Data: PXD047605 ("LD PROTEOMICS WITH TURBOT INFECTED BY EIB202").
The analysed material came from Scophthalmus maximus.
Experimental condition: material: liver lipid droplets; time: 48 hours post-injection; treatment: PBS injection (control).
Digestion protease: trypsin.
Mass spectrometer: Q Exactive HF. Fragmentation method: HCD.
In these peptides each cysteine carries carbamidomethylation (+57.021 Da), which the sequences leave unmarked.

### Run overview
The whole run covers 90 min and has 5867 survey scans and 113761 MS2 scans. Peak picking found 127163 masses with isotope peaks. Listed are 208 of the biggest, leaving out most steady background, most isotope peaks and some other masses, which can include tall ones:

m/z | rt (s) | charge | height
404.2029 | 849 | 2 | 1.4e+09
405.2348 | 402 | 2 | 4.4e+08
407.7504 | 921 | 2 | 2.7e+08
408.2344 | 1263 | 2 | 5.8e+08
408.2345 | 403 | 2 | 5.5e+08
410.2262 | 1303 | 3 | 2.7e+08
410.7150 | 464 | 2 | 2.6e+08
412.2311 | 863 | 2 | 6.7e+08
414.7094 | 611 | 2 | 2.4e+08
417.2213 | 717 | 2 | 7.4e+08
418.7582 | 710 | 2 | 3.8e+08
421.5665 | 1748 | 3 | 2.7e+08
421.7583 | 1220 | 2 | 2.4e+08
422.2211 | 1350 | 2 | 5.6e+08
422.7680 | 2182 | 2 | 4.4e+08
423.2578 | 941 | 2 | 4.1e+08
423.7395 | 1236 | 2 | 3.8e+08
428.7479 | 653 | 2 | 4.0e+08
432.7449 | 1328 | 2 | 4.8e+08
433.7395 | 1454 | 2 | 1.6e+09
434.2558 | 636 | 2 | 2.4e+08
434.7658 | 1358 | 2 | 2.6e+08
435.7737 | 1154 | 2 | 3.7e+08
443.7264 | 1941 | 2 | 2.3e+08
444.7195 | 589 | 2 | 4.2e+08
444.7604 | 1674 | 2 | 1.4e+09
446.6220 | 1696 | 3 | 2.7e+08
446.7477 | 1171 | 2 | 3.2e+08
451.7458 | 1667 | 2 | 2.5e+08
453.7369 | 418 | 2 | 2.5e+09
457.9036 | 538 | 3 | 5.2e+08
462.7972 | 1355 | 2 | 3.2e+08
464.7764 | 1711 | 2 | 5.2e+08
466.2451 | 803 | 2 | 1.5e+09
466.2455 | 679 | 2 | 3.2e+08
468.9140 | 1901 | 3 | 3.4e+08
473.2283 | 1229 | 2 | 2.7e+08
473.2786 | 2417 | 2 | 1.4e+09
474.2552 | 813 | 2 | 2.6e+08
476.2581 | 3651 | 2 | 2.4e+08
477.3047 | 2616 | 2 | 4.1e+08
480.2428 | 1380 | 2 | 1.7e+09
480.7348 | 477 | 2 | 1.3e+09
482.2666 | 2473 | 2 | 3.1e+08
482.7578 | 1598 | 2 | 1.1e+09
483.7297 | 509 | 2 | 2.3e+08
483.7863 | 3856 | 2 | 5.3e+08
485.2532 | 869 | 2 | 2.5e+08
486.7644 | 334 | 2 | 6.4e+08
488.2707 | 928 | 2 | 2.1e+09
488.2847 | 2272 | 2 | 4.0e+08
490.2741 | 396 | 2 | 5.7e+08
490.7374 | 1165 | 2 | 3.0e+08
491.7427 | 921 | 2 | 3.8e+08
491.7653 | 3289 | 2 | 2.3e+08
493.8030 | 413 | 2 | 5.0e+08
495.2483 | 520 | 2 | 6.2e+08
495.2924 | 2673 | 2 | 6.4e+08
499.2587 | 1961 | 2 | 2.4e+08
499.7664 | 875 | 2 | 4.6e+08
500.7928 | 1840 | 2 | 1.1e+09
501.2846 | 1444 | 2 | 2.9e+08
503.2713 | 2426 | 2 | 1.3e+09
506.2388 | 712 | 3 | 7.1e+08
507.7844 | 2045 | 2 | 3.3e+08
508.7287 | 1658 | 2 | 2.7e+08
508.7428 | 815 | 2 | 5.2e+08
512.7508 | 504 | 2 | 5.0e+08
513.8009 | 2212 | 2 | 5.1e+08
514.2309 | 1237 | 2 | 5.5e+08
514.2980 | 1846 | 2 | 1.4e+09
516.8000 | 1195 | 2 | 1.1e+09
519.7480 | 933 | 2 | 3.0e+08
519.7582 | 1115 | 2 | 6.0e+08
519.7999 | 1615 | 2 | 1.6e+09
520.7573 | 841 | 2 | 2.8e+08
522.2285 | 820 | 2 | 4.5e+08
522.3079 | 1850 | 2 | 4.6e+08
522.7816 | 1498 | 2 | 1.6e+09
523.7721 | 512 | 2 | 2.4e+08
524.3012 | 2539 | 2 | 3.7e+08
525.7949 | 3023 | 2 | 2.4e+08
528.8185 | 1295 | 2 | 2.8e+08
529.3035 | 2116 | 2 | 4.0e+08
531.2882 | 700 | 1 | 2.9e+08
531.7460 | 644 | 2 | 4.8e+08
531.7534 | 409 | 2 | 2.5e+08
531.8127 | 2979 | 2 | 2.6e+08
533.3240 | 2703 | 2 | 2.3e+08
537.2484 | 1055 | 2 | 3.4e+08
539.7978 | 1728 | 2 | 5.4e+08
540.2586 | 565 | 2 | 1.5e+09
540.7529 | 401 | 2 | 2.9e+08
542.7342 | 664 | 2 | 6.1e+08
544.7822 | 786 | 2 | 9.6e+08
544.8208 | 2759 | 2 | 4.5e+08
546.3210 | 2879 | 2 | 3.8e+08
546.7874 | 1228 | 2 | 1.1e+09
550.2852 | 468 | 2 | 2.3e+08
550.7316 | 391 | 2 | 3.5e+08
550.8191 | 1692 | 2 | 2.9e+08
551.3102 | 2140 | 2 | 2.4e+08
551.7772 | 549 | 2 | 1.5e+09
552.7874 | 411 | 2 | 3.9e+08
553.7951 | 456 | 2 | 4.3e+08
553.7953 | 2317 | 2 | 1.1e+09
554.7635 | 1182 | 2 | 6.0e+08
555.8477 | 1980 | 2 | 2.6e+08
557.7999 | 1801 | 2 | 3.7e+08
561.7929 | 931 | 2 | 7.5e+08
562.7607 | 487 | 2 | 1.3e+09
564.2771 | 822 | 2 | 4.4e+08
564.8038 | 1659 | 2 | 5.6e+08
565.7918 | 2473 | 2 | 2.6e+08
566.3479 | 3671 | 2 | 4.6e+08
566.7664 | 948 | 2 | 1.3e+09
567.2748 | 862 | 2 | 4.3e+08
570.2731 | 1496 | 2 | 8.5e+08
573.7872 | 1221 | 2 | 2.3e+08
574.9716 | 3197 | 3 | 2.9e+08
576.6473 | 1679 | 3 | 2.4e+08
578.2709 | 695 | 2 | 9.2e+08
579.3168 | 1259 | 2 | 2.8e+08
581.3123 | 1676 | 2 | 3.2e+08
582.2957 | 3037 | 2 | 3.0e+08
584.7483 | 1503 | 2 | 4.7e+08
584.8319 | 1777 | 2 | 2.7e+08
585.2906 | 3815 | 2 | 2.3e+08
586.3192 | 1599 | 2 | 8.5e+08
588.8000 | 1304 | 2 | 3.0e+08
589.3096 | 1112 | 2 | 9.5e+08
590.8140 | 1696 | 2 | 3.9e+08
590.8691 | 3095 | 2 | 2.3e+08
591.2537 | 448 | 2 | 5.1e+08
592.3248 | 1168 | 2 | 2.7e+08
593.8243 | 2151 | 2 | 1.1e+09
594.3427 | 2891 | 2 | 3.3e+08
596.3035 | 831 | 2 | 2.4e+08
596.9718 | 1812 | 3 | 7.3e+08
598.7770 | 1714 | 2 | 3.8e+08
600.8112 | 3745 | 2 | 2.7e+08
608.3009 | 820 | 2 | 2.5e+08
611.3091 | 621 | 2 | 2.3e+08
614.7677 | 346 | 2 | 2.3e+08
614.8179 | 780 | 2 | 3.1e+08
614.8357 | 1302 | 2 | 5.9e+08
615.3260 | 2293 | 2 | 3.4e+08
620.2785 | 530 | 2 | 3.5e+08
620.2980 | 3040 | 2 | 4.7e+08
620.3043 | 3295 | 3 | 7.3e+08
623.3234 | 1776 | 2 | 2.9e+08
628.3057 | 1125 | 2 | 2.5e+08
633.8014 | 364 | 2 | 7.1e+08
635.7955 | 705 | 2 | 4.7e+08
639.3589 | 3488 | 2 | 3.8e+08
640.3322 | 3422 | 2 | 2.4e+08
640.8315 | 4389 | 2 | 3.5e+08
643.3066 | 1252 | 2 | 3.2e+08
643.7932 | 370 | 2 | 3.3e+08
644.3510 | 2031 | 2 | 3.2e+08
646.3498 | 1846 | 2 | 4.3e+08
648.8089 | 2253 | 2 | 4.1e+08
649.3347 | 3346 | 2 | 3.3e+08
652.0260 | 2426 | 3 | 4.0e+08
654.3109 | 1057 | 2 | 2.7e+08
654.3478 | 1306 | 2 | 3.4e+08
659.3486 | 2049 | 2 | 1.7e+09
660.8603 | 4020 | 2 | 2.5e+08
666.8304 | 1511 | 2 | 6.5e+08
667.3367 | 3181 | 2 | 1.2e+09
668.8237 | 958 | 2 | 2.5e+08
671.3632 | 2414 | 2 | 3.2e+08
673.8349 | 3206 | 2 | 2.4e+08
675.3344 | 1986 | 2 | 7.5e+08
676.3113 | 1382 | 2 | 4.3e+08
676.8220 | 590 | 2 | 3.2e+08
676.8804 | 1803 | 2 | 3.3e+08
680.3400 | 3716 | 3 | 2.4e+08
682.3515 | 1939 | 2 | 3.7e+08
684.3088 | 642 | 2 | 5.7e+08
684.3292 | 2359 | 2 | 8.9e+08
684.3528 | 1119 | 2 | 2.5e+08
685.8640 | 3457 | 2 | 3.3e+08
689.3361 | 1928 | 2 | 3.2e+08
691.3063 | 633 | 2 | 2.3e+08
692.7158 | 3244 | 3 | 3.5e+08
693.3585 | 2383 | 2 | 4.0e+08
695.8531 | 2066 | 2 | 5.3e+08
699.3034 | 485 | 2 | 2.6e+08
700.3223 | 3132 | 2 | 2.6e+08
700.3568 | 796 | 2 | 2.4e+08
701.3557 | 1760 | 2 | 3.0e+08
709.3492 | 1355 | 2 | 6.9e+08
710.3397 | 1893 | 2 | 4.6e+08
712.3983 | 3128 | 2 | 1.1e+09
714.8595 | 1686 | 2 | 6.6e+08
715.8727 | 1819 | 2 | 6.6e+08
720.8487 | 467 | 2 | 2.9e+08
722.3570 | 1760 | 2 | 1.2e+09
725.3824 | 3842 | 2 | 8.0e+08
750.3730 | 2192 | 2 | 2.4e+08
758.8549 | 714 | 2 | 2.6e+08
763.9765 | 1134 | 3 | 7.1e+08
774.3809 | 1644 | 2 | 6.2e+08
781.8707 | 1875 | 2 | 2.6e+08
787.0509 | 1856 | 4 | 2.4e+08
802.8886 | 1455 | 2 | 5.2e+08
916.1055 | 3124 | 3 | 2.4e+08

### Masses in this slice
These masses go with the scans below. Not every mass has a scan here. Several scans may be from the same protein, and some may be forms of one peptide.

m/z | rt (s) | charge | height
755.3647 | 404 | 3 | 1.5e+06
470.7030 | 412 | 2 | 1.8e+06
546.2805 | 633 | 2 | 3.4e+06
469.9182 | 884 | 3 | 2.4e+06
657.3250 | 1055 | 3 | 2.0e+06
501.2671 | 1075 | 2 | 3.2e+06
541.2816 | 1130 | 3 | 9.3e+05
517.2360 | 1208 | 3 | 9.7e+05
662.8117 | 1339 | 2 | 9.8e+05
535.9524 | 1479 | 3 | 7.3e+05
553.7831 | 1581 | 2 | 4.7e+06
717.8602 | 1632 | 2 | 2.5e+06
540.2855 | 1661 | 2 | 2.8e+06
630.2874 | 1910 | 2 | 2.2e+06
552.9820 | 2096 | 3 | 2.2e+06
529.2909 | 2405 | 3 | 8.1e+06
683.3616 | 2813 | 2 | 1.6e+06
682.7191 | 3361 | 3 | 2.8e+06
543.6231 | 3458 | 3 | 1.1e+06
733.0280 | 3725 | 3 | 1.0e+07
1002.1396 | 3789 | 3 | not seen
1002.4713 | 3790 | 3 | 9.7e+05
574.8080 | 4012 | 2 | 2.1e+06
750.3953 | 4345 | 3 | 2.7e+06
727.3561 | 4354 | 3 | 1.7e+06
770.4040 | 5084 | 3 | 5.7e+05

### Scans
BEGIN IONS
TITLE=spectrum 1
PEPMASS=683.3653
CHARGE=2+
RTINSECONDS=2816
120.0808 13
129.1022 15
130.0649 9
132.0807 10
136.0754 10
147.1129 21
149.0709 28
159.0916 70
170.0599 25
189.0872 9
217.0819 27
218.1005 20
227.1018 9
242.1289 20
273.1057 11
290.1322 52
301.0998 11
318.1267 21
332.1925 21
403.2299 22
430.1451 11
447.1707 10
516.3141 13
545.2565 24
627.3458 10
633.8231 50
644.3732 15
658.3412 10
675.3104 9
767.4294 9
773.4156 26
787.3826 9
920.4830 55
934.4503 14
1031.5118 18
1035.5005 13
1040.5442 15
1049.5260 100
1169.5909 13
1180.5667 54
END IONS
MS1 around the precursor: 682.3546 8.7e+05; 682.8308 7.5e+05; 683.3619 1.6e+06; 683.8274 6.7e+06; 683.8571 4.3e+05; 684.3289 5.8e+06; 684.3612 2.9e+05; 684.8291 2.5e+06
Best candidate: VPECLYSLGSLK
ID confidence: moderate
Runners-up: none
From: Protein flightless-1 homolog (flii, A0A8D3CI52), if the peptide is right
Identified fragments: 147.1129 is y1; 767.4294 is y7; 1040.5442 is y9; 1169.5909 is y10; 633.8231 is y11^2; 129.1022 is y1-18; 136.0754 is Imm-Y
Probable co-eluting peptide: WMEFEQLAGQK (2+), giving 318.1267 is b2; 332.1925 is y3; 403.2299 is y4; 447.1707 is b3; 516.3141 is y5; 644.3732 is y6; 773.4156 is y7; 920.4830 is y8; 1049.5260 is y9; 1180.5667 is y10

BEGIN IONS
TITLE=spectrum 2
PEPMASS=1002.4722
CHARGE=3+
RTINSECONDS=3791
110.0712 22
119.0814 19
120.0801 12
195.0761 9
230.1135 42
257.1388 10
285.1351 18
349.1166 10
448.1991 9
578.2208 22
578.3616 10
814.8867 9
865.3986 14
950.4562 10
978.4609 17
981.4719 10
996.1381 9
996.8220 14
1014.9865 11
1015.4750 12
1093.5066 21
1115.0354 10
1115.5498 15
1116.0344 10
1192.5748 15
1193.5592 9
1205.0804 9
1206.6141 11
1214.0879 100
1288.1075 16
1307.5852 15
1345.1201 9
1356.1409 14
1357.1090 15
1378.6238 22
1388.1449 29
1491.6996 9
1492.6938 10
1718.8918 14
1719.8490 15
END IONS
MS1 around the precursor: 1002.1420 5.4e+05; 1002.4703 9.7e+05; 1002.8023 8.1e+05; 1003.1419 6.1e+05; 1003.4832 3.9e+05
Best candidate: TQSNM(+15.99)PTSLEGLTHLADVDLSCNDLTR at M+1
ID confidence: very strong
Runners-up: none
From: Protein flightless-1 homolog (flii, A0A8D3CI52)
Identified fragments: 865.3986 is y7; 978.4609 is y8; 1093.5066 is y9; 1192.5748 is y10; 1307.5852 is y11; 1378.6238 is y12; 1491.6996 is y13; 814.8867 is y14^2; 950.4562 is y17^2; 1014.9865 is y18^2; 1115.0354 is y20^2; 1214.0879 is y22^2; 1388.1449 is y25^2; 230.1135 is b2; 578.2208 is b5; 1205.0804 is y22-18^2; 1356.1409 is b25-18^2; 996.1381 is p-18^3; 349.1166 is int SNM(+15.99); 110.0712 is Imm-H; 1492.6938 is y13 isotope

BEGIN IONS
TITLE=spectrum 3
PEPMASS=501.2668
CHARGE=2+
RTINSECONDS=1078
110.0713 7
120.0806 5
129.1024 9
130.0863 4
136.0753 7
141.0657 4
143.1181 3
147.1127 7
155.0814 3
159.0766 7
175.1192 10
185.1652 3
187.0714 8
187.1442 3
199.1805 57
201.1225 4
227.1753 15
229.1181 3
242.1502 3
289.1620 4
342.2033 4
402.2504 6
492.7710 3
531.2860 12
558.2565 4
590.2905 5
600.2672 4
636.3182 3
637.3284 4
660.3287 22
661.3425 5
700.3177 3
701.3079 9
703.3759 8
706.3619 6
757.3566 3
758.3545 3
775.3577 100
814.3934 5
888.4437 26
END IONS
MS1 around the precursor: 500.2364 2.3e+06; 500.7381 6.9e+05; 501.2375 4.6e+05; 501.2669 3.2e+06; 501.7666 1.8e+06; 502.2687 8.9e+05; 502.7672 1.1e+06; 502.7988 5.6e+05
Best candidate: LLDEEINR
ID confidence: very strong
Runners-up: none
From: K Homology domain-containing protein (F2P81_003422, A0A6A4TM25)
Identified fragments: 175.1192 is y1; 289.1620 is y2; 402.2504 is y3; 531.2860 is y4; 660.3287 is y5; 775.3577 is y6; 888.4437 is y7; 227.1753 is b2; 342.2033 is b3; 199.1805 is a2; 201.1225 is int LD-28; 229.1181 is int LD

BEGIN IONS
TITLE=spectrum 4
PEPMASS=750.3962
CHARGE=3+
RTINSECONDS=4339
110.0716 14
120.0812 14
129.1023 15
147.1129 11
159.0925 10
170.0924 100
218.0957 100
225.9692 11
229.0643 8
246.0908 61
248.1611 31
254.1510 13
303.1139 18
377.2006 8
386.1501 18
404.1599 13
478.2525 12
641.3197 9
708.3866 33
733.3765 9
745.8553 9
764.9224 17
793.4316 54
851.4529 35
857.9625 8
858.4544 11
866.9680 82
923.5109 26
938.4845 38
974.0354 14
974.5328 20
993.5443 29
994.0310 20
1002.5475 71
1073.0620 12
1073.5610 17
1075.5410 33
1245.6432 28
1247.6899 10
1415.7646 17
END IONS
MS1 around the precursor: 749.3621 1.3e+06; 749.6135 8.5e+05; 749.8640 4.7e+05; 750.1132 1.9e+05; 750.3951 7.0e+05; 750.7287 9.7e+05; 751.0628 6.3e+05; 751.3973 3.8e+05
Best candidate: NMGTLFGLGLGLHSPLYTETK
ID confidence: very strong
Runners-up: none
From: Glucose-6-phosphatase catalytic subunit 1 (g6pc1a.2, A0A8D3A1F1)
Identified fragments: 147.1129 is y1; 248.1611 is y2; 377.2006 is y3; 478.2525 is y4; 641.3197 is y5; 851.4529 is y7; 938.4845 is y8; 1075.5410 is y9; 1245.6432 is y11; 1415.7646 is y13; 708.3866 is y13^2; 764.9224 is y14^2; 793.4316 is y15^2; 866.9680 is y16^2; 923.5109 is y17^2; 974.0354 is y18^2; 1002.5475 is y19^2; 246.0908 is b2; 303.1139 is b3; 404.1599 is b4; 129.1023 is y1-18; 857.9625 is y16-18^2; 858.4544 is y16-17^2; 993.5443 is y19-18^2; 994.0310 is y19-17^2; 229.0643 is b2-17; 386.1501 is b4-18; 218.0957 is a2; 110.0716 is Imm-H; 120.0812 is Imm-F; 974.5328 is y18^2 isotope

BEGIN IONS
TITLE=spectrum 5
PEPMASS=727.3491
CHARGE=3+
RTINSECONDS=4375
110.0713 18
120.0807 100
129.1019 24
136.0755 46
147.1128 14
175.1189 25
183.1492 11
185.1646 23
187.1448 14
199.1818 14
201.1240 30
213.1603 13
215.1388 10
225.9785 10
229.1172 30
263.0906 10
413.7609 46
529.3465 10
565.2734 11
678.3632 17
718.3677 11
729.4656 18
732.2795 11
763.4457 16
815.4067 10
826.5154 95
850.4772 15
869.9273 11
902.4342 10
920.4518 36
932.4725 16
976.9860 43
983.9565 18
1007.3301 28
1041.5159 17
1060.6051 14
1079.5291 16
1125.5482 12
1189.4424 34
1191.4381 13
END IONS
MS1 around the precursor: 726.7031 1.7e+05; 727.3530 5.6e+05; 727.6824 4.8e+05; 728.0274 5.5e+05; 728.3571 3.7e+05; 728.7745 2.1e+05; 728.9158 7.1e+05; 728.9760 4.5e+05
Best candidate: (-17.03)-QHPCPECDLSFPSLIQLR
ID confidence: strong
Runners-up: none
From: C2H2-type domain-containing protein (znf576.2, A0A8D2ZH75)
Identified fragments: 175.1189 is y1; 529.3465 is y4; 729.4656 is y6; 826.5154 is y7; 413.7609 is y7^2; 1060.6051 is y9; 732.2795 is b6; 1007.3301 is b8; 1189.4424 is b10-18; 201.1240 is int LS; 229.1172 is int DL; 110.0713 is Imm-H; 120.0807 is Imm-F

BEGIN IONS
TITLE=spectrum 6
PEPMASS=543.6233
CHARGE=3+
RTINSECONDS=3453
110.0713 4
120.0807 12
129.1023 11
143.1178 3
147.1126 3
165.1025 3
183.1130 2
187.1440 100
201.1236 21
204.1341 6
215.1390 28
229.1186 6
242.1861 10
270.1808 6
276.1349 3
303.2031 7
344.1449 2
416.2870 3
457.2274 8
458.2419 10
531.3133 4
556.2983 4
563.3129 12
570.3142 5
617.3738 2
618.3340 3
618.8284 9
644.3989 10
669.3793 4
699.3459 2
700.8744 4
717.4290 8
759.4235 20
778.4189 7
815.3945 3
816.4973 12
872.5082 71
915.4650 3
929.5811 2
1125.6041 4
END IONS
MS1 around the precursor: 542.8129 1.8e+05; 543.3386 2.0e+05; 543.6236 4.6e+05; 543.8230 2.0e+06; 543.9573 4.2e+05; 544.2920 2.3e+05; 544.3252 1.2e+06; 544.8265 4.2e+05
Best candidate: DLFQPLHGSALFQR
ID confidence: strong
Runners-up: none
From: Polyribonucleotide nucleotidyltransferase 1, mitochondrial (PNPT1, A0A8D3B8E1)
Identified fragments: 778.4189 is y7; 915.4650 is y8; 458.2419 is y8^2; 1125.6041 is y10; 563.3129 is y10^2; 700.8744 is y12^2; 229.1186 is b2; 618.3340 is y11-18^2; 618.8284 is y11-17^2; 201.1236 is a2; 110.0713 is Imm-H; 120.0807 is Imm-F
Probable co-eluting peptide: TILDLDIVGK (2+), giving 147.1126 is y1; 204.1341 is y2; 215.1390 is b2; 303.2031 is y3; 416.2870 is y4; 531.3133 is y5; 644.3989 is y6; 759.4235 is y7; 872.5082 is y8

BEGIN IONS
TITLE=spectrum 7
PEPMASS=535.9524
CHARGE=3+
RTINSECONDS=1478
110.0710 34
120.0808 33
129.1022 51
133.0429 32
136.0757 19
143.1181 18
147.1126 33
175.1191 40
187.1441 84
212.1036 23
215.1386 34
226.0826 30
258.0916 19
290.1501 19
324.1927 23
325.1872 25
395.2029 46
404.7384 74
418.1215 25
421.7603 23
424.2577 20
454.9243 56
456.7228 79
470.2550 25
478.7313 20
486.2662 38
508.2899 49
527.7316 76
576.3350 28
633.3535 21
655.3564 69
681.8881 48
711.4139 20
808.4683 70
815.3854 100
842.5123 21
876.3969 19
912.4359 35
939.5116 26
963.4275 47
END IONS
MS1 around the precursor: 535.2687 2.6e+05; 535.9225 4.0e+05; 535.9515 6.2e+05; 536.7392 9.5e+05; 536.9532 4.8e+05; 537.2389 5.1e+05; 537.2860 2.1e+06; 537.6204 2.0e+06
Best candidate: ENPNLVMPPKPVDR
ID confidence: very strong
Runners-up: none
From: Protein flightless-1 homolog (flii, A0A8D3CI52)
Identified fragments: 175.1191 is y1; 290.1501 is y2; 486.2662 is y4; 711.4139 is y6; 808.4683 is y7; 404.7384 is y7^2; 939.5116 is y8; 470.2550 is y8^2; 576.3350 is y10^2; 633.3535 is y11^2; 681.8881 is y12^2; 454.9243 is y12^3; 226.0826 is b2-18; 325.1872 is int PNL; 424.2577 is int PNLV
Probable co-eluting peptide: CPCFIYGR (2+), giving 258.0916 is b2; 395.2029 is y3; 418.1215 is b3; 508.2899 is y4; 655.3564 is y5; 815.3854 is y6; 912.4359 is y7

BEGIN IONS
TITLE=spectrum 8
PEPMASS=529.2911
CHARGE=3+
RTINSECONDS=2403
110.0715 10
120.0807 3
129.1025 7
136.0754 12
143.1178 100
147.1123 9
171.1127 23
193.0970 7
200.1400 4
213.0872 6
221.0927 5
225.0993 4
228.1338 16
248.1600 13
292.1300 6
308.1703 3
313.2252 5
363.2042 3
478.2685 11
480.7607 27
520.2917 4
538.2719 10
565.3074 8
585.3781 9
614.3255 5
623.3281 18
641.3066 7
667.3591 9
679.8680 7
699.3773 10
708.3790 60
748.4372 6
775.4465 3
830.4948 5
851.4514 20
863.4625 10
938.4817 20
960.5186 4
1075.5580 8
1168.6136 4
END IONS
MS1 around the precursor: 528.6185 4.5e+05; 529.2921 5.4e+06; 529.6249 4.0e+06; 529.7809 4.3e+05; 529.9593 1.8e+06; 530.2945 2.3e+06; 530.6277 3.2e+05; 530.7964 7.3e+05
Compared with scan 4, this peptide measures about 663.32 Da lighter. Shared peaks include that scan's y1, y2, y5, y7, y8 and y13^2.
Best candidate: GLGLGLHSPLYTETK
ID confidence: very strong
Runners-up: none
From: Glucose-6-phosphatase catalytic subunit 1 (g6pc1a.2, A0A8D3A1F1)
Identified fragments: 147.1123 is y1; 248.1600 is y2; 641.3066 is y5; 851.4514 is y7; 938.4817 is y8; 538.2719 is y9^2; 623.3281 is y11^2; 679.8680 is y12^2; 708.3790 is y13^2; 171.1127 is b2; 228.1338 is b3; 129.1025 is y1-18; 614.3255 is y11-18^2; 699.3773 is y13-18^2; 143.1178 is a2; 200.1400 is a3; 225.0993 is int HS; 308.1703 is int GLH; 110.0715 is Imm-H; 136.0754 is Imm-Y

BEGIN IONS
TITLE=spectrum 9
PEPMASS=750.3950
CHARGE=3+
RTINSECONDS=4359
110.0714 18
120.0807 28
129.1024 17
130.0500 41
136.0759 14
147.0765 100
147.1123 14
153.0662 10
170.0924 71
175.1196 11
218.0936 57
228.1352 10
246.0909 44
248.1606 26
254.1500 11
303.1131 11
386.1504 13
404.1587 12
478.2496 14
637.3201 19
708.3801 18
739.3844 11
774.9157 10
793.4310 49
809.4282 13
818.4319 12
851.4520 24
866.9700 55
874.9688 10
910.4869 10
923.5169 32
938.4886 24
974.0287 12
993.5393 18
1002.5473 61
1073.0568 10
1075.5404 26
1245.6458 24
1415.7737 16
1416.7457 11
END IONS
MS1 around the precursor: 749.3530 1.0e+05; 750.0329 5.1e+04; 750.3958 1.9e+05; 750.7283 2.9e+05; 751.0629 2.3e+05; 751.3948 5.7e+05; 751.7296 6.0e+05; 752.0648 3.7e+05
Same precursor as scan 4 and at about the same time. The peaks in common include that scan's y11, y13, y13^2, y15^2, y16^2, y17^2, y18^2 and y19^2.
Best candidate: NMGTLFGLGLGLHSPLYTETK
ID confidence: very strong
Runners-up: none
From: Glucose-6-phosphatase catalytic subunit 1 (g6pc1a.2, A0A8D3A1F1)
Identified fragments: 147.1123 is y1; 248.1606 is y2; 478.2496 is y4; 851.4520 is y7; 938.4886 is y8; 1075.5404 is y9; 1245.6458 is y11; 1415.7737 is y13; 708.3801 is y13^2; 793.4310 is y15^2; 866.9700 is y16^2; 923.5169 is y17^2; 974.0287 is y18^2; 1002.5473 is y19^2; 246.0909 is b2; 303.1131 is b3; 404.1587 is b4; 129.1024 is y1-18; 993.5393 is y19-18^2; 386.1504 is b4-18; 739.3844 is b15-18^2; 218.0936 is a2; 228.1352 is int GLG; 110.0714 is Imm-H; 120.0807 is Imm-F; 136.0759 is Imm-Y

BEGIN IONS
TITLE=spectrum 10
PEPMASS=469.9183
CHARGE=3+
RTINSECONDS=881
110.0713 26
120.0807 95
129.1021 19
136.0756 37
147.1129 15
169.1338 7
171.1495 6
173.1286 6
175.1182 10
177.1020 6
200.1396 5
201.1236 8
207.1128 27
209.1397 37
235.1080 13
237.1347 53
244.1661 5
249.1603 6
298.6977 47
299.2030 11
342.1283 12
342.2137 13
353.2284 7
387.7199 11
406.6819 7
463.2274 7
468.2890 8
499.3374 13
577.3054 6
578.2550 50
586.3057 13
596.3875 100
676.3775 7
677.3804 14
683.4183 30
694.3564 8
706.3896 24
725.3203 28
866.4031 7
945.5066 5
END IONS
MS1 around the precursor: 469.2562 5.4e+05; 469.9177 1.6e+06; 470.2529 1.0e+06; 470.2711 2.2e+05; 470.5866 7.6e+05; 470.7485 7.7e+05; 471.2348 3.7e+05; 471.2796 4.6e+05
Best candidate: HVPEDFSPVRPK
ID confidence: very strong
Runners-up: none
From: Protein flightless-1 homolog (flii, A0A8D3CI52)
Identified fragments: 147.1129 is y1; 244.1661 is y2; 499.3374 is y4; 596.3875 is y5; 298.6977 is y5^2; 683.4183 is y6; 342.2137 is y6^2; 945.5066 is y8; 586.3057 is y10^2; 237.1347 is b2; 463.2274 is b4; 578.2550 is b5; 725.3203 is b6; 406.6819 is b7^2; 129.1021 is y1-18; 577.3054 is y10-18^2; 209.1397 is a2; 207.1128 is int FS-28; 235.1080 is int FS; 342.1283 is int PED; 353.2284 is int PVR; 110.0713 is Imm-H; 120.0807 is Imm-F

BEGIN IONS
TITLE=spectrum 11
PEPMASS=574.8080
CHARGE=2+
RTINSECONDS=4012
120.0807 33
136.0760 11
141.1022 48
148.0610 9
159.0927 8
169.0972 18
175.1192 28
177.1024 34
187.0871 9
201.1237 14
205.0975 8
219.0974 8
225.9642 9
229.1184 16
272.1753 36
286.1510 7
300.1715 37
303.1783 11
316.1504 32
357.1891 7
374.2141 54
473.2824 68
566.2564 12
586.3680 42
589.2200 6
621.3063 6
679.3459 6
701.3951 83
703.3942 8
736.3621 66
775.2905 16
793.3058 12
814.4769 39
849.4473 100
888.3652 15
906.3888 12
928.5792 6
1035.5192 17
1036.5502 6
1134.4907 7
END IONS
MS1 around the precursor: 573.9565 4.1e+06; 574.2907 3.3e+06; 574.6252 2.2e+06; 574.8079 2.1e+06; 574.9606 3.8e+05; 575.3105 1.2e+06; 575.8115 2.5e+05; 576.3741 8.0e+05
Best candidate: IWLGLFEDR
ID confidence: very strong
Runners-up: none
From: ArfGAP with FG repeats 1a (AGFG1, A0A8D3BEX4)
Identified fragments: 175.1192 is y1; 566.2564 is y4; 679.3459 is y5; 736.3621 is y6; 849.4473 is y7; 1035.5192 is y8; 300.1715 is b2; 272.1753 is a2; 120.0807 is Imm-F; 159.0927 is Imm-W
Probable co-eluting peptide: GFGTDEDAIIDIVAQR (3+), giving 205.0975 is b2; 303.1783 is y2; 374.2141 is y3; 473.2824 is y4; 586.3680 is y5; 701.3951 is y6; 793.3058 is b8; 814.4769 is y7; 906.3888 is b9; 1134.4907 is b11

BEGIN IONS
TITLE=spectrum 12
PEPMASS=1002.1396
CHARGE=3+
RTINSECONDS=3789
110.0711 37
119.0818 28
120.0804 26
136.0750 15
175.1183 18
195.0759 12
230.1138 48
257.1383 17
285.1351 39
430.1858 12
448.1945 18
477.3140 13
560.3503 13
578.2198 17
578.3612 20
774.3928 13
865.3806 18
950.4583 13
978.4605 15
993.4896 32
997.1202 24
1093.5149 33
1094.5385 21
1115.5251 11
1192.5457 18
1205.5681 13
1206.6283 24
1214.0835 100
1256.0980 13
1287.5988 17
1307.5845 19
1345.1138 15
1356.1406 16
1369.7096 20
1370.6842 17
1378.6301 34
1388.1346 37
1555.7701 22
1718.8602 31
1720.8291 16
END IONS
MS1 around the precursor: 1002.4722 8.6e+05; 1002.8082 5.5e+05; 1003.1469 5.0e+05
Best candidate: TQSNM(+15.99)PTSLEGLTHLADVDLSCNDLTR
ID confidence: strong
Runners-up: none
From: Protein flightless-1 homolog (flii, A0A8D3CI52)
Identified fragments: 175.1183 is y1; 865.3806 is y7; 978.4605 is y8; 1192.5457 is y10; 1307.5845 is y11; 1378.6301 is y12; 950.4583 is y17^2; 1214.0835 is y22^2; 1287.5988 is y23^2; 1388.1346 is y25^2; 230.1138 is b2; 578.2198 is b5; 1205.5681 is y22-17^2; 1356.1406 is y25-64^2; 110.0711 is Imm-H

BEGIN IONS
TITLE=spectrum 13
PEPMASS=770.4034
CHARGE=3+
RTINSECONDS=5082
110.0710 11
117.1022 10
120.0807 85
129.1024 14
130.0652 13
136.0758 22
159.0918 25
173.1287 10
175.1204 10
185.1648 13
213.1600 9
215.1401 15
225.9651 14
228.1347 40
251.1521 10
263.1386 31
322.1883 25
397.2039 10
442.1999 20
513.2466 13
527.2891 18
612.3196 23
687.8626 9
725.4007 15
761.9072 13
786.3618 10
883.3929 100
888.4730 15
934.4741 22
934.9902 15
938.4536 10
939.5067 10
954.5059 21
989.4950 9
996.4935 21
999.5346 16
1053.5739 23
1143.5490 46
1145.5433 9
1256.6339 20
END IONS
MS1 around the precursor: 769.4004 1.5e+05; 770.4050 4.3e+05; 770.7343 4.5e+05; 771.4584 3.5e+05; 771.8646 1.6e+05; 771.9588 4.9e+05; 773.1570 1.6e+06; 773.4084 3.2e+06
Best candidate: VQITPPGFNVIFLPYADDFR
ID confidence: strong
Runners-up: none
From: DNA helicase (xrcc6, A0A8D3A0F3)
Identified fragments: 175.1204 is y1; 322.1883 is y2; 883.3929 is y7; 442.1999 is y7^2; 1143.5490 is y9; 1256.6339 is y10; 934.4741 is y16^2; 228.1347 is b2; 954.5059 is b9; 1053.5739 is b10; 185.1648 is int VI-28; 213.1600 is int VI; 215.1401 is int IT; 513.2466 is int PPGFN; 612.3196 is int PPGFNV; 120.0807 is Imm-F; 136.0758 is Imm-Y

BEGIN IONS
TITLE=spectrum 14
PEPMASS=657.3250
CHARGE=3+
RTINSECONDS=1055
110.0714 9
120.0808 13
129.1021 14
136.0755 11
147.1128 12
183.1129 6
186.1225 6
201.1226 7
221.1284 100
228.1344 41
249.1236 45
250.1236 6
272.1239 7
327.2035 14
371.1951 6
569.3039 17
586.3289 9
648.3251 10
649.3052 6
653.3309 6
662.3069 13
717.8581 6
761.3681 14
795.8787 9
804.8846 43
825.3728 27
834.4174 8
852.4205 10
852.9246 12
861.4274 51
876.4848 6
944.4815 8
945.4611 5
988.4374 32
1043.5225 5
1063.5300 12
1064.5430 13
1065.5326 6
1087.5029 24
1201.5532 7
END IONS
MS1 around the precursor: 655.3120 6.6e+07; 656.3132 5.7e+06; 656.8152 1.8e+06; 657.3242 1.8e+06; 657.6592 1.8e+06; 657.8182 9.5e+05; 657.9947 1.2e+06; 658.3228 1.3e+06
Best candidate: TFLSSEELTQHQPTHSK
ID confidence: very strong
Runners-up: none
From: C2H2-type domain-containing protein (znf576.2, A0A8D2ZH75)
Identified fragments: 147.1128 is y1; 569.3039 is y5; 834.4174 is y7; 1063.5300 is y9; 653.3309 is y11^2; 717.8581 is y12^2; 761.3681 is y13^2; 804.8846 is y14^2; 861.4274 is y15^2; 249.1236 is b2; 129.1021 is y1-18; 945.4611 is y8-17; 795.8787 is y14-18^2; 852.4205 is y15-18^2; 221.1284 is a2; 183.1129 is int LS-18; 201.1226 is int LS; 110.0714 is Imm-H; 120.0808 is Imm-F; 852.9246 is y15-18^2 isotope
Probable co-eluting peptide: INVYYNEASGGK (2+), giving 228.1344 is b2; 327.2035 is b3; 662.3069 is y7; 825.3728 is y8; 988.4374 is y9; 1087.5029 is y10; 1201.5532 is y11

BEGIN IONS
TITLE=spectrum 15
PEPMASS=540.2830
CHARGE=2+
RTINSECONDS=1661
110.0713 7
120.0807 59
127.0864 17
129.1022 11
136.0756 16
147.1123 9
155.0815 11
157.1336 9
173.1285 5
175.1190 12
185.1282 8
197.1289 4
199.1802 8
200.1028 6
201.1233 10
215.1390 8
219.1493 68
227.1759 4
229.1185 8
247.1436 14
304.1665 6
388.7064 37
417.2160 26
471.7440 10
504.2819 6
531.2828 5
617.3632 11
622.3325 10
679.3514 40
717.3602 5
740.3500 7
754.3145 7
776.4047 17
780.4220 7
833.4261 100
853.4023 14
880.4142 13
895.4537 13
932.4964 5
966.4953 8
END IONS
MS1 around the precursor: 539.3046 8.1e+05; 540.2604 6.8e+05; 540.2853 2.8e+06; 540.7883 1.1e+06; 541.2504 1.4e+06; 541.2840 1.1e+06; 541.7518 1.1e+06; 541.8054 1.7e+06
Best candidate: FVGPGGYNLR
ID confidence: very strong
Runners-up: none
From: Polyribonucleotide nucleotidyltransferase 1, mitochondrial (PNPT1, A0A8D3B8E1)
Identified fragments: 175.1190 is y1; 622.3325 is y5; 679.3514 is y6; 776.4047 is y7; 388.7064 is y7^2; 833.4261 is y8; 417.2160 is y8^2; 932.4964 is y9; 247.1436 is b2; 304.1665 is b3; 219.1493 is a2; 531.2828 is p-18^2; 127.0864 is int GP-28; 155.0815 is int GP; 120.0807 is Imm-F; 136.0756 is Imm-Y

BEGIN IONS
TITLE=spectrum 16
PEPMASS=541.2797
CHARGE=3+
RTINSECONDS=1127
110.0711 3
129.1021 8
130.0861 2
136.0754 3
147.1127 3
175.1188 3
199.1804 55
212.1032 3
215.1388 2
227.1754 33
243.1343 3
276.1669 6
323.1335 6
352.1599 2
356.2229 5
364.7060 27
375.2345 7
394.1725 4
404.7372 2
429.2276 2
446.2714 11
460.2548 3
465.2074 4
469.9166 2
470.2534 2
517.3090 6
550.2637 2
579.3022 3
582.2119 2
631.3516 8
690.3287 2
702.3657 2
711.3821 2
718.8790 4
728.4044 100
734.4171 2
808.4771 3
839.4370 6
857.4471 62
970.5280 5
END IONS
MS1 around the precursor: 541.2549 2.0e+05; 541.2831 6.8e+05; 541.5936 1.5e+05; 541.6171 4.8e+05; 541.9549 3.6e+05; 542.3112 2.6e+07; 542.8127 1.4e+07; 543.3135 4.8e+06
Best candidate: ENPNLVM(+15.99)PPKPVDR
ID confidence: weak
Runners-up: GSAKNLSDDGSLKSSR - very weak
From: Protein flightless-1 homolog (flii, A0A8D3CI52), if the peptide is right
Identified fragments (first sequence): 175.1188 is y1; 808.4771 is y7; 404.7372 is y7^2; 460.2548 is y12^3; 323.1335 is b3-18; 550.2637 is b5-18

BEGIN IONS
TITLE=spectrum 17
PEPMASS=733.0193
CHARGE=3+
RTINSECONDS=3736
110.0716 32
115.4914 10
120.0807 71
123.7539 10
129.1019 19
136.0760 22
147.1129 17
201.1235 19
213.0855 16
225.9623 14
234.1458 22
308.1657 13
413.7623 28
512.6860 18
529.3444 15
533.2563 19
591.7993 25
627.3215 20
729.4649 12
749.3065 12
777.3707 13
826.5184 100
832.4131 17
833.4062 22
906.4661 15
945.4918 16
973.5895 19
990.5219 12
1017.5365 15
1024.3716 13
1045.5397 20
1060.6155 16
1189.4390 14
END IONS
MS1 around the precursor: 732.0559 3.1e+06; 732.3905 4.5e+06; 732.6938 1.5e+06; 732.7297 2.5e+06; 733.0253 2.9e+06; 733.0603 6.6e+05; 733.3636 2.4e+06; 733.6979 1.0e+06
Compared with scan 5, this peptide measures about 17.01 Da heavier. The peaks in common include that scan's y4, y6, y7, y7^2 and y9. Shifted by that mass: that scan's b6 to 749.3065.
Best candidate: QHPCPECDLSFPSLIQLR
ID confidence: strong
Runners-up: none
From: C2H2-type domain-containing protein (znf576.2, A0A8D2ZH75)
Identified fragments: 529.3444 is y4; 729.4649 is y6; 826.5184 is y7; 413.7623 is y7^2; 973.5895 is y8; 1060.6155 is y9; 749.3065 is b6; 1024.3716 is b8; 512.6860 is b8^2; 201.1235 is int LS; 110.0716 is Imm-H; 120.0807 is Imm-F

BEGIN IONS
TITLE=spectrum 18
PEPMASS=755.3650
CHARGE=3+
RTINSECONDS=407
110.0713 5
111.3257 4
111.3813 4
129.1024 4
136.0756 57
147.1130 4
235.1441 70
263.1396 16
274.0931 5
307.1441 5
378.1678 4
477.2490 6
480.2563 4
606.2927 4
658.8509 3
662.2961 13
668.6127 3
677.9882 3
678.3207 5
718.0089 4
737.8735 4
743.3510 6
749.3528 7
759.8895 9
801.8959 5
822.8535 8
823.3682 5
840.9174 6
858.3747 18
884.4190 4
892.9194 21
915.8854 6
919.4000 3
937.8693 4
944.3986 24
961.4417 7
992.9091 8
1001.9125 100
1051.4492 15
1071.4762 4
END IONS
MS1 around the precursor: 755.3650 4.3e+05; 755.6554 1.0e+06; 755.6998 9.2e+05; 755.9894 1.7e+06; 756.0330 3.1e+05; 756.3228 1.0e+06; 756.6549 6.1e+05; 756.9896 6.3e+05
Best candidate: LTQHPRPDVETAEQPDDSTK
ID confidence: strong
Runners-up: none
From: C2H2-type domain-containing protein (znf576.2, A0A8D2ZH75)
Identified fragments: 147.1130 is y1; 662.2961 is y6; 919.4000 is y8; 892.9194 is y16^2; 961.4417 is y17^2; 480.2563 is b4; 737.8735 is b13^2; 801.8959 is b14^2; 129.1024 is y1-18; 749.3528 is p-18^3; 110.0713 is Imm-H
Probable co-eluting peptide: YVDGDACEQRPCAHEGLCK (3+), giving 263.1396 is b2; 307.1441 is y2; 378.1678 is b3; 477.2490 is y4; 606.2927 is y5; 743.3510 is y6; 1071.4762 is y9

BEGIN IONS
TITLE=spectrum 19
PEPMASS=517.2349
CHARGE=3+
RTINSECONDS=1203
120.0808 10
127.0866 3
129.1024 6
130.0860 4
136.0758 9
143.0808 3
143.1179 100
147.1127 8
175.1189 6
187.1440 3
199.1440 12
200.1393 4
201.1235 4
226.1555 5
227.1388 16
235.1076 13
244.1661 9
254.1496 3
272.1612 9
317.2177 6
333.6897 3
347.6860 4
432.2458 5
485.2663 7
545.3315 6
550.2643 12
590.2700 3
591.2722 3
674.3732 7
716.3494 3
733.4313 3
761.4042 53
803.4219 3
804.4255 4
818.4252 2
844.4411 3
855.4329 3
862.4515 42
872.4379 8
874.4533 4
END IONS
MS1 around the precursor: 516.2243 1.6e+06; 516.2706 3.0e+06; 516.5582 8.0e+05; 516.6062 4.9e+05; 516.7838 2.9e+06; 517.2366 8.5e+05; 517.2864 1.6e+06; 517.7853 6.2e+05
Best candidate: DFSTPTDM(+15.99)VEHVR
ID confidence: weak
Runners-up: DDCSDFPLLQDPK - very weak
From: Polyribonucleotide nucleotidyltransferase 1, mitochondrial (PNPT1, A0A8D3B8E1), if the peptide is right
Identified fragments (first sequence): 175.1189 is y1; 550.2643 is y9^2; 235.1076 is a2; 120.0808 is Imm-F

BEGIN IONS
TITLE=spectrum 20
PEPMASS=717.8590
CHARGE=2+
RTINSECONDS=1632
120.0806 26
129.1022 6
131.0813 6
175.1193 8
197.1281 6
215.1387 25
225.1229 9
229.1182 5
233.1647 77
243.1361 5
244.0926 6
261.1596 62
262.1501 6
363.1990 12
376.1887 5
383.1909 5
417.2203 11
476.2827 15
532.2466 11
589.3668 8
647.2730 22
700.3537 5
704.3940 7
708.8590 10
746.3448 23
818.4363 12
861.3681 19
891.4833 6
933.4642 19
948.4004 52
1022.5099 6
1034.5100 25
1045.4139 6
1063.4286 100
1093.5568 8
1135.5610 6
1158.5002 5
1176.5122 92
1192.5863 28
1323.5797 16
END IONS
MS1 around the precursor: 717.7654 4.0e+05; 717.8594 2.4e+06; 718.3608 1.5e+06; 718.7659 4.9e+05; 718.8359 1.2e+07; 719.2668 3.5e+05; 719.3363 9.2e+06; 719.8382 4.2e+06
Best candidate: ELGTTDNDILTSR
ID confidence: very strong
Runners-up: none
From: Polyribonucleotide nucleotidyltransferase 1, mitochondrial (PNPT1, A0A8D3B8E1)
Identified fragments: 175.1193 is y1; 262.1501 is y2; 363.1990 is y3; 476.2827 is y4; 589.3668 is y5; 704.3940 is y6; 818.4363 is y7; 933.4642 is y8; 1034.5100 is y9; 1135.5610 is y10; 1192.5863 is y11; 243.1361 is b2; 225.1229 is b2-18; 383.1909 is b4-18; 215.1387 is a2; 708.8590 is p-18^2

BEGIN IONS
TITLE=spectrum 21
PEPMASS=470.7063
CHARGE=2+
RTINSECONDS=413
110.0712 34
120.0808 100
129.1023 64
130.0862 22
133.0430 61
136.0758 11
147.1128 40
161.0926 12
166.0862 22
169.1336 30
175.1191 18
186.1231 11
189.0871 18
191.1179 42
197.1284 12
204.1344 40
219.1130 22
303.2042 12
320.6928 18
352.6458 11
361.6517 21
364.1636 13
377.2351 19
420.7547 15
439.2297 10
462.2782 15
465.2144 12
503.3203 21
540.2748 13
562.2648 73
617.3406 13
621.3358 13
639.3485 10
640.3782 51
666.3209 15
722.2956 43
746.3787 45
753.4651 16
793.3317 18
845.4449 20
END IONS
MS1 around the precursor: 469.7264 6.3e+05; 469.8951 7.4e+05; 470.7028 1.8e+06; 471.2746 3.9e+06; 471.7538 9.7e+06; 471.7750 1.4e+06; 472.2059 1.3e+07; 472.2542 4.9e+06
Best candidate: FACPTCGK
ID confidence: very strong
Runners-up: none
From: C2H2-type domain-containing protein (znf576.2, A0A8D2ZH75)
Identified fragments: 147.1128 is y1; 204.1344 is y2; 364.1636 is y3; 465.2144 is y4; 562.2648 is y5; 722.2956 is y6; 361.6517 is y6^2; 793.3317 is y7; 219.1130 is b2; 129.1023 is y1-18; 130.0862 is y1-17; 186.1231 is y2-18; 352.6458 is y6-18^2; 191.1179 is a2; 120.0808 is Imm-F; 133.0430 is Imm-C(cam)

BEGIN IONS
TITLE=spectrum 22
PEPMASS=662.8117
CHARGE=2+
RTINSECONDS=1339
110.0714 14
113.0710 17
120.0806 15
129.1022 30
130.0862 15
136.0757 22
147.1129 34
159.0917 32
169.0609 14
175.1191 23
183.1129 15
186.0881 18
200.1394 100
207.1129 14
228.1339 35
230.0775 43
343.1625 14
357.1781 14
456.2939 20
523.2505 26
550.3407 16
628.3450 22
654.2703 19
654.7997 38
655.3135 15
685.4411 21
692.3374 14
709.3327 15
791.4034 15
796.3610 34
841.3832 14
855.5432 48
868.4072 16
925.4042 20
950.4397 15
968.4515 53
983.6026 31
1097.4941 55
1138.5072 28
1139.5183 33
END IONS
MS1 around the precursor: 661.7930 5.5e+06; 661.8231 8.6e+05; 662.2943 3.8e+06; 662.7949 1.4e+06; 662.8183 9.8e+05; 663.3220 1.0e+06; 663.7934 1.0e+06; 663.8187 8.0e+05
Best candidate: NLEGTECQVFK
ID confidence: strong
Runners-up: none
From: Protein flightless-1 homolog (flii, A0A8D3CI52)
Identified fragments: 147.1129 is y1; 968.4515 is y8; 1097.4941 is y9; 228.1339 is b2; 357.1781 is b3; 129.1022 is y1-18; 130.0862 is y1-17; 950.4397 is y8-18; 200.1394 is a2; 120.0806 is Imm-F

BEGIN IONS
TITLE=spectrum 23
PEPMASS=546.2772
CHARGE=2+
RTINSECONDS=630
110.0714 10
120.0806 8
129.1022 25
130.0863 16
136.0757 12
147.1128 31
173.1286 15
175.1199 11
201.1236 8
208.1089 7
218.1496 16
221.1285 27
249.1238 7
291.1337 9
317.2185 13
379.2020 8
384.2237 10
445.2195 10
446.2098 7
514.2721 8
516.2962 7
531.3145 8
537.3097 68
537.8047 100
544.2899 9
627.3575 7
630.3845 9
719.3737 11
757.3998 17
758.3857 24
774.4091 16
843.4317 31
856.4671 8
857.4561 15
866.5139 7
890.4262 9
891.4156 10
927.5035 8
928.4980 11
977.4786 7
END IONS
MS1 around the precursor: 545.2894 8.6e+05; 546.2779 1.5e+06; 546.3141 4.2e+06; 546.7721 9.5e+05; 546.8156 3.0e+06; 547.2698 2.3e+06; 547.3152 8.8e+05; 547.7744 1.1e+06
Best candidate: TFSELTTHR
ID confidence: very strong
Runners-up: none
From: C2H2-type domain-containing protein (znf576.2, A0A8D2ZH75)
Identified fragments: 175.1199 is y1; 514.2721 is y4; 627.3575 is y5; 843.4317 is y7; 249.1238 is b2; 221.1285 is a2; 110.0714 is Imm-H; 120.0806 is Imm-F

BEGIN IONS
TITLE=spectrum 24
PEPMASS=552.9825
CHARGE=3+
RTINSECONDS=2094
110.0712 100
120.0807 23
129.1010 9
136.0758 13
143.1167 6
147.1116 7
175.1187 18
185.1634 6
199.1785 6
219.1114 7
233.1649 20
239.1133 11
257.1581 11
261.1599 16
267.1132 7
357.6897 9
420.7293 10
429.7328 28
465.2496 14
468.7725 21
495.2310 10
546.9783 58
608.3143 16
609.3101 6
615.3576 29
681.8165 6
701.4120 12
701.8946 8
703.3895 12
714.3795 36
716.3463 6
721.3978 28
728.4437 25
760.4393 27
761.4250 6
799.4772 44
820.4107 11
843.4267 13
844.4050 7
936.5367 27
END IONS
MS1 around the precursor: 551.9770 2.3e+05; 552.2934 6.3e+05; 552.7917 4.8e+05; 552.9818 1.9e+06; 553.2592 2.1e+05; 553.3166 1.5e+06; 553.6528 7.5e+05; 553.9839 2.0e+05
Best candidate: HTQQIIHAIQQLAR
ID confidence: very strong
Runners-up: none
From: Polyribonucleotide nucleotidyltransferase 1, mitochondrial (PNPT1, A0A8D3B8E1)
Identified fragments: 175.1187 is y1; 615.3576 is y5; 728.4437 is y6; 799.4772 is y7; 936.5367 is y8; 468.7725 is y8^2; 760.4393 is y13^2; 239.1133 is b2; 495.2310 is b4; 608.3143 is b5; 721.3978 is b6; 429.7328 is b7^2; 465.2496 is b8^2; 703.3895 is b6-18; 420.7293 is b7-18^2; 546.9783 is p-18^3; 110.0712 is Imm-H

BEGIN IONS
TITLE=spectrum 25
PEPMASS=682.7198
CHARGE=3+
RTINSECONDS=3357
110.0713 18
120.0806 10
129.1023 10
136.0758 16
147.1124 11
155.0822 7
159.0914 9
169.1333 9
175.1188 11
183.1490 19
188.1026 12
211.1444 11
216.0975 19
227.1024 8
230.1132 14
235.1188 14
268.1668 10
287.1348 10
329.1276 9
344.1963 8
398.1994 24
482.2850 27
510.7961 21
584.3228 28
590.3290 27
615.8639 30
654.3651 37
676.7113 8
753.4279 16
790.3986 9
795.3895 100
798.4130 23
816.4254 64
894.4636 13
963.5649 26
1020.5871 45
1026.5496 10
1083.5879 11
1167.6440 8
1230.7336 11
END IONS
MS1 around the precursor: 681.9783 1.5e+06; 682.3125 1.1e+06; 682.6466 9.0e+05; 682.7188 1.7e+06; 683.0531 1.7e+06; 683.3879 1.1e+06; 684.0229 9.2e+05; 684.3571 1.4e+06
Best candidate: HPLELPEPLGPIVHLQEK
ID confidence: very strong
Runners-up: none
From: K Homology domain-containing protein (F2P81_003422, A0A6A4TM25)
Identified fragments: 147.1124 is y1; 654.3651 is y5; 753.4279 is y6; 963.5649 is y8; 482.2850 is y8^2; 1020.5871 is y9; 510.7961 is y9^2; 1230.7336 is y11; 615.8639 is y11^2; 235.1188 is b2; 590.3290 is b5; 344.1963 is b6^2; 816.4254 is b7; 1026.5496 is b9; 1083.5879 is b10; 129.1023 is y1-18; 798.4130 is b7-18; 676.7113 is p-18^3; 155.0822 is int GP; 183.1490 is int PL-28; 211.1444 is int PL; 227.1024 is int PE; 268.1668 is int PLG; 110.0713 is Imm-H

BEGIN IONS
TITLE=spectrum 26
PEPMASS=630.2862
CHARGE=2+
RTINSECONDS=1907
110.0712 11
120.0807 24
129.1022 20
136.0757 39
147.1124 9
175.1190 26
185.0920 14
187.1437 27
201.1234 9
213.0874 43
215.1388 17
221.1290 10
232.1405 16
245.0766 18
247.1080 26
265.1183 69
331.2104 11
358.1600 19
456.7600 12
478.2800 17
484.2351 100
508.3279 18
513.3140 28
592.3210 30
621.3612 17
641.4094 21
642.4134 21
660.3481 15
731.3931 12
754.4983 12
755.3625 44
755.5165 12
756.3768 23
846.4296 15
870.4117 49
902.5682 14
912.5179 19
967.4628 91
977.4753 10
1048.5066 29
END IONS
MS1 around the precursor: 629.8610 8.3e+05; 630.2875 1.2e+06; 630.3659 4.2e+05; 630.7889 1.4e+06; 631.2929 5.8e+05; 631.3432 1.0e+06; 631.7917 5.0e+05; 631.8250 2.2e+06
Best candidate: EYPDYNFVGR
ID confidence: very strong
Runners-up: none
From: K Homology domain-containing protein (F2P81_003422, A0A6A4TM25)
Identified fragments: 175.1190 is y1; 232.1405 is y2; 331.2104 is y3; 478.2800 is y4; 592.3210 is y5; 870.4117 is y7; 967.4628 is y8; 484.2351 is y8^2; 265.1183 is a2; 185.0920 is int PD-28; 213.0874 is int PD; 120.0807 is Imm-F; 136.0757 is Imm-Y

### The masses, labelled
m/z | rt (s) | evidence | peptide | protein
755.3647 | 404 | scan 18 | LTQHPRPDVETAEQPDDSTK | znf576.2
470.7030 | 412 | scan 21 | FACPTCGK | znf576.2
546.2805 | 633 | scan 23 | TFSELTTHR | znf576.2
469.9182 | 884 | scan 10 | HVPEDFSPVRPK | flii
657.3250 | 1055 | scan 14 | TFLSSEELTQHQPTHSK | znf576.2
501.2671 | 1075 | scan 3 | LLDEEINR | K Homology domain-containing protein (A0A6A4TM25)
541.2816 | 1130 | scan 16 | ENPNLVM(+15.99)PPKPVDR (only a guess) | flii, if the peptide is right
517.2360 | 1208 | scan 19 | DFSTPTDM(+15.99)VEHVR (uncertain) | PNPT1, if the peptide is right
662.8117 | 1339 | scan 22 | NLEGTECQVFK | flii
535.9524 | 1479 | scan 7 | ENPNLVMPPKPVDR | flii
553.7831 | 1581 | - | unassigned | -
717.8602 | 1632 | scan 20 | ELGTTDNDILTSR | PNPT1
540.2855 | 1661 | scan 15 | FVGPGGYNLR | PNPT1
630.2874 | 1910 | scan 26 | EYPDYNFVGR | K Homology domain-containing protein (A0A6A4TM25)
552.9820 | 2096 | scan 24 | HTQQIIHAIQQLAR | PNPT1
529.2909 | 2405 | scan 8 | GLGLGLHSPLYTETK | g6pc1a.2
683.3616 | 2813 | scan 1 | VPECLYSLGSLK (uncertain) | flii, if the peptide is right
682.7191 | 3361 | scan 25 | HPLELPEPLGPIVHLQEK | K Homology domain-containing protein (A0A6A4TM25)
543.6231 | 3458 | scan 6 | DLFQPLHGSALFQR | PNPT1
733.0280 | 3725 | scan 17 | QHPCPECDLSFPSLIQLR | znf576.2
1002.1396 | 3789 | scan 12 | TQSNM(+15.99)PTSLEGLTHLADVDLSCNDLTR | flii
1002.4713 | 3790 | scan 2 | TQSNM(+15.99)PTSLEGLTHLADVDLSCNDLTR at M+1 | flii
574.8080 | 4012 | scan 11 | IWLGLFEDR | AGFG1
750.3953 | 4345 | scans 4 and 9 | NMGTLFGLGLGLHSPLYTETK | g6pc1a.2
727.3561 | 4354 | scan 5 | (-17.03)-QHPCPECDLSFPSLIQLR | znf576.2
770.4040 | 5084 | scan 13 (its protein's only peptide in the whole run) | VQITPPGFNVIFLPYADDFR | xrcc6 (rests on one peptide)

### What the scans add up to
- Scans 2, 7, 10, 12 and 22: 4 peptides of Protein flightless-1 homolog (flii, A0A8D3CI52). These scans cover residues 211-237, 372-385, 723-734 and 830-840 of its 1296 residues. Scans 1 and 16 may belong here too.
- Scans 3, 25 and 26: 3 peptides of K Homology domain-containing protein (F2P81_003422, A0A6A4TM25). These scans cover residues 45-52, 69-86 and 93-102 of its 392 residues.
- Scans 4, 8 and 9: 2 peptides of Glucose-6-phosphatase catalytic subunit 1 (g6pc1a.2, A0A8D3A1F1). These scans cover residues 270-290 of its 360 residues.
- Scans 5, 14, 17, 18, 21 and 23: 5 peptides of C2H2-type domain-containing protein (znf576.2, A0A8D2ZH75). These scans cover residues 100-116, 132-140, 169-188, 328-345 and 386-393 of its 420 residues.
- Scans 6, 15, 20 and 24: 4 peptides of Polyribonucleotide nucleotidyltransferase 1, mitochondrial (PNPT1, A0A8D3B8E1). These scans cover residues 106-118, 237-250, 361-374 and 607-616 of its 778 residues. Scan 19 may belong here too.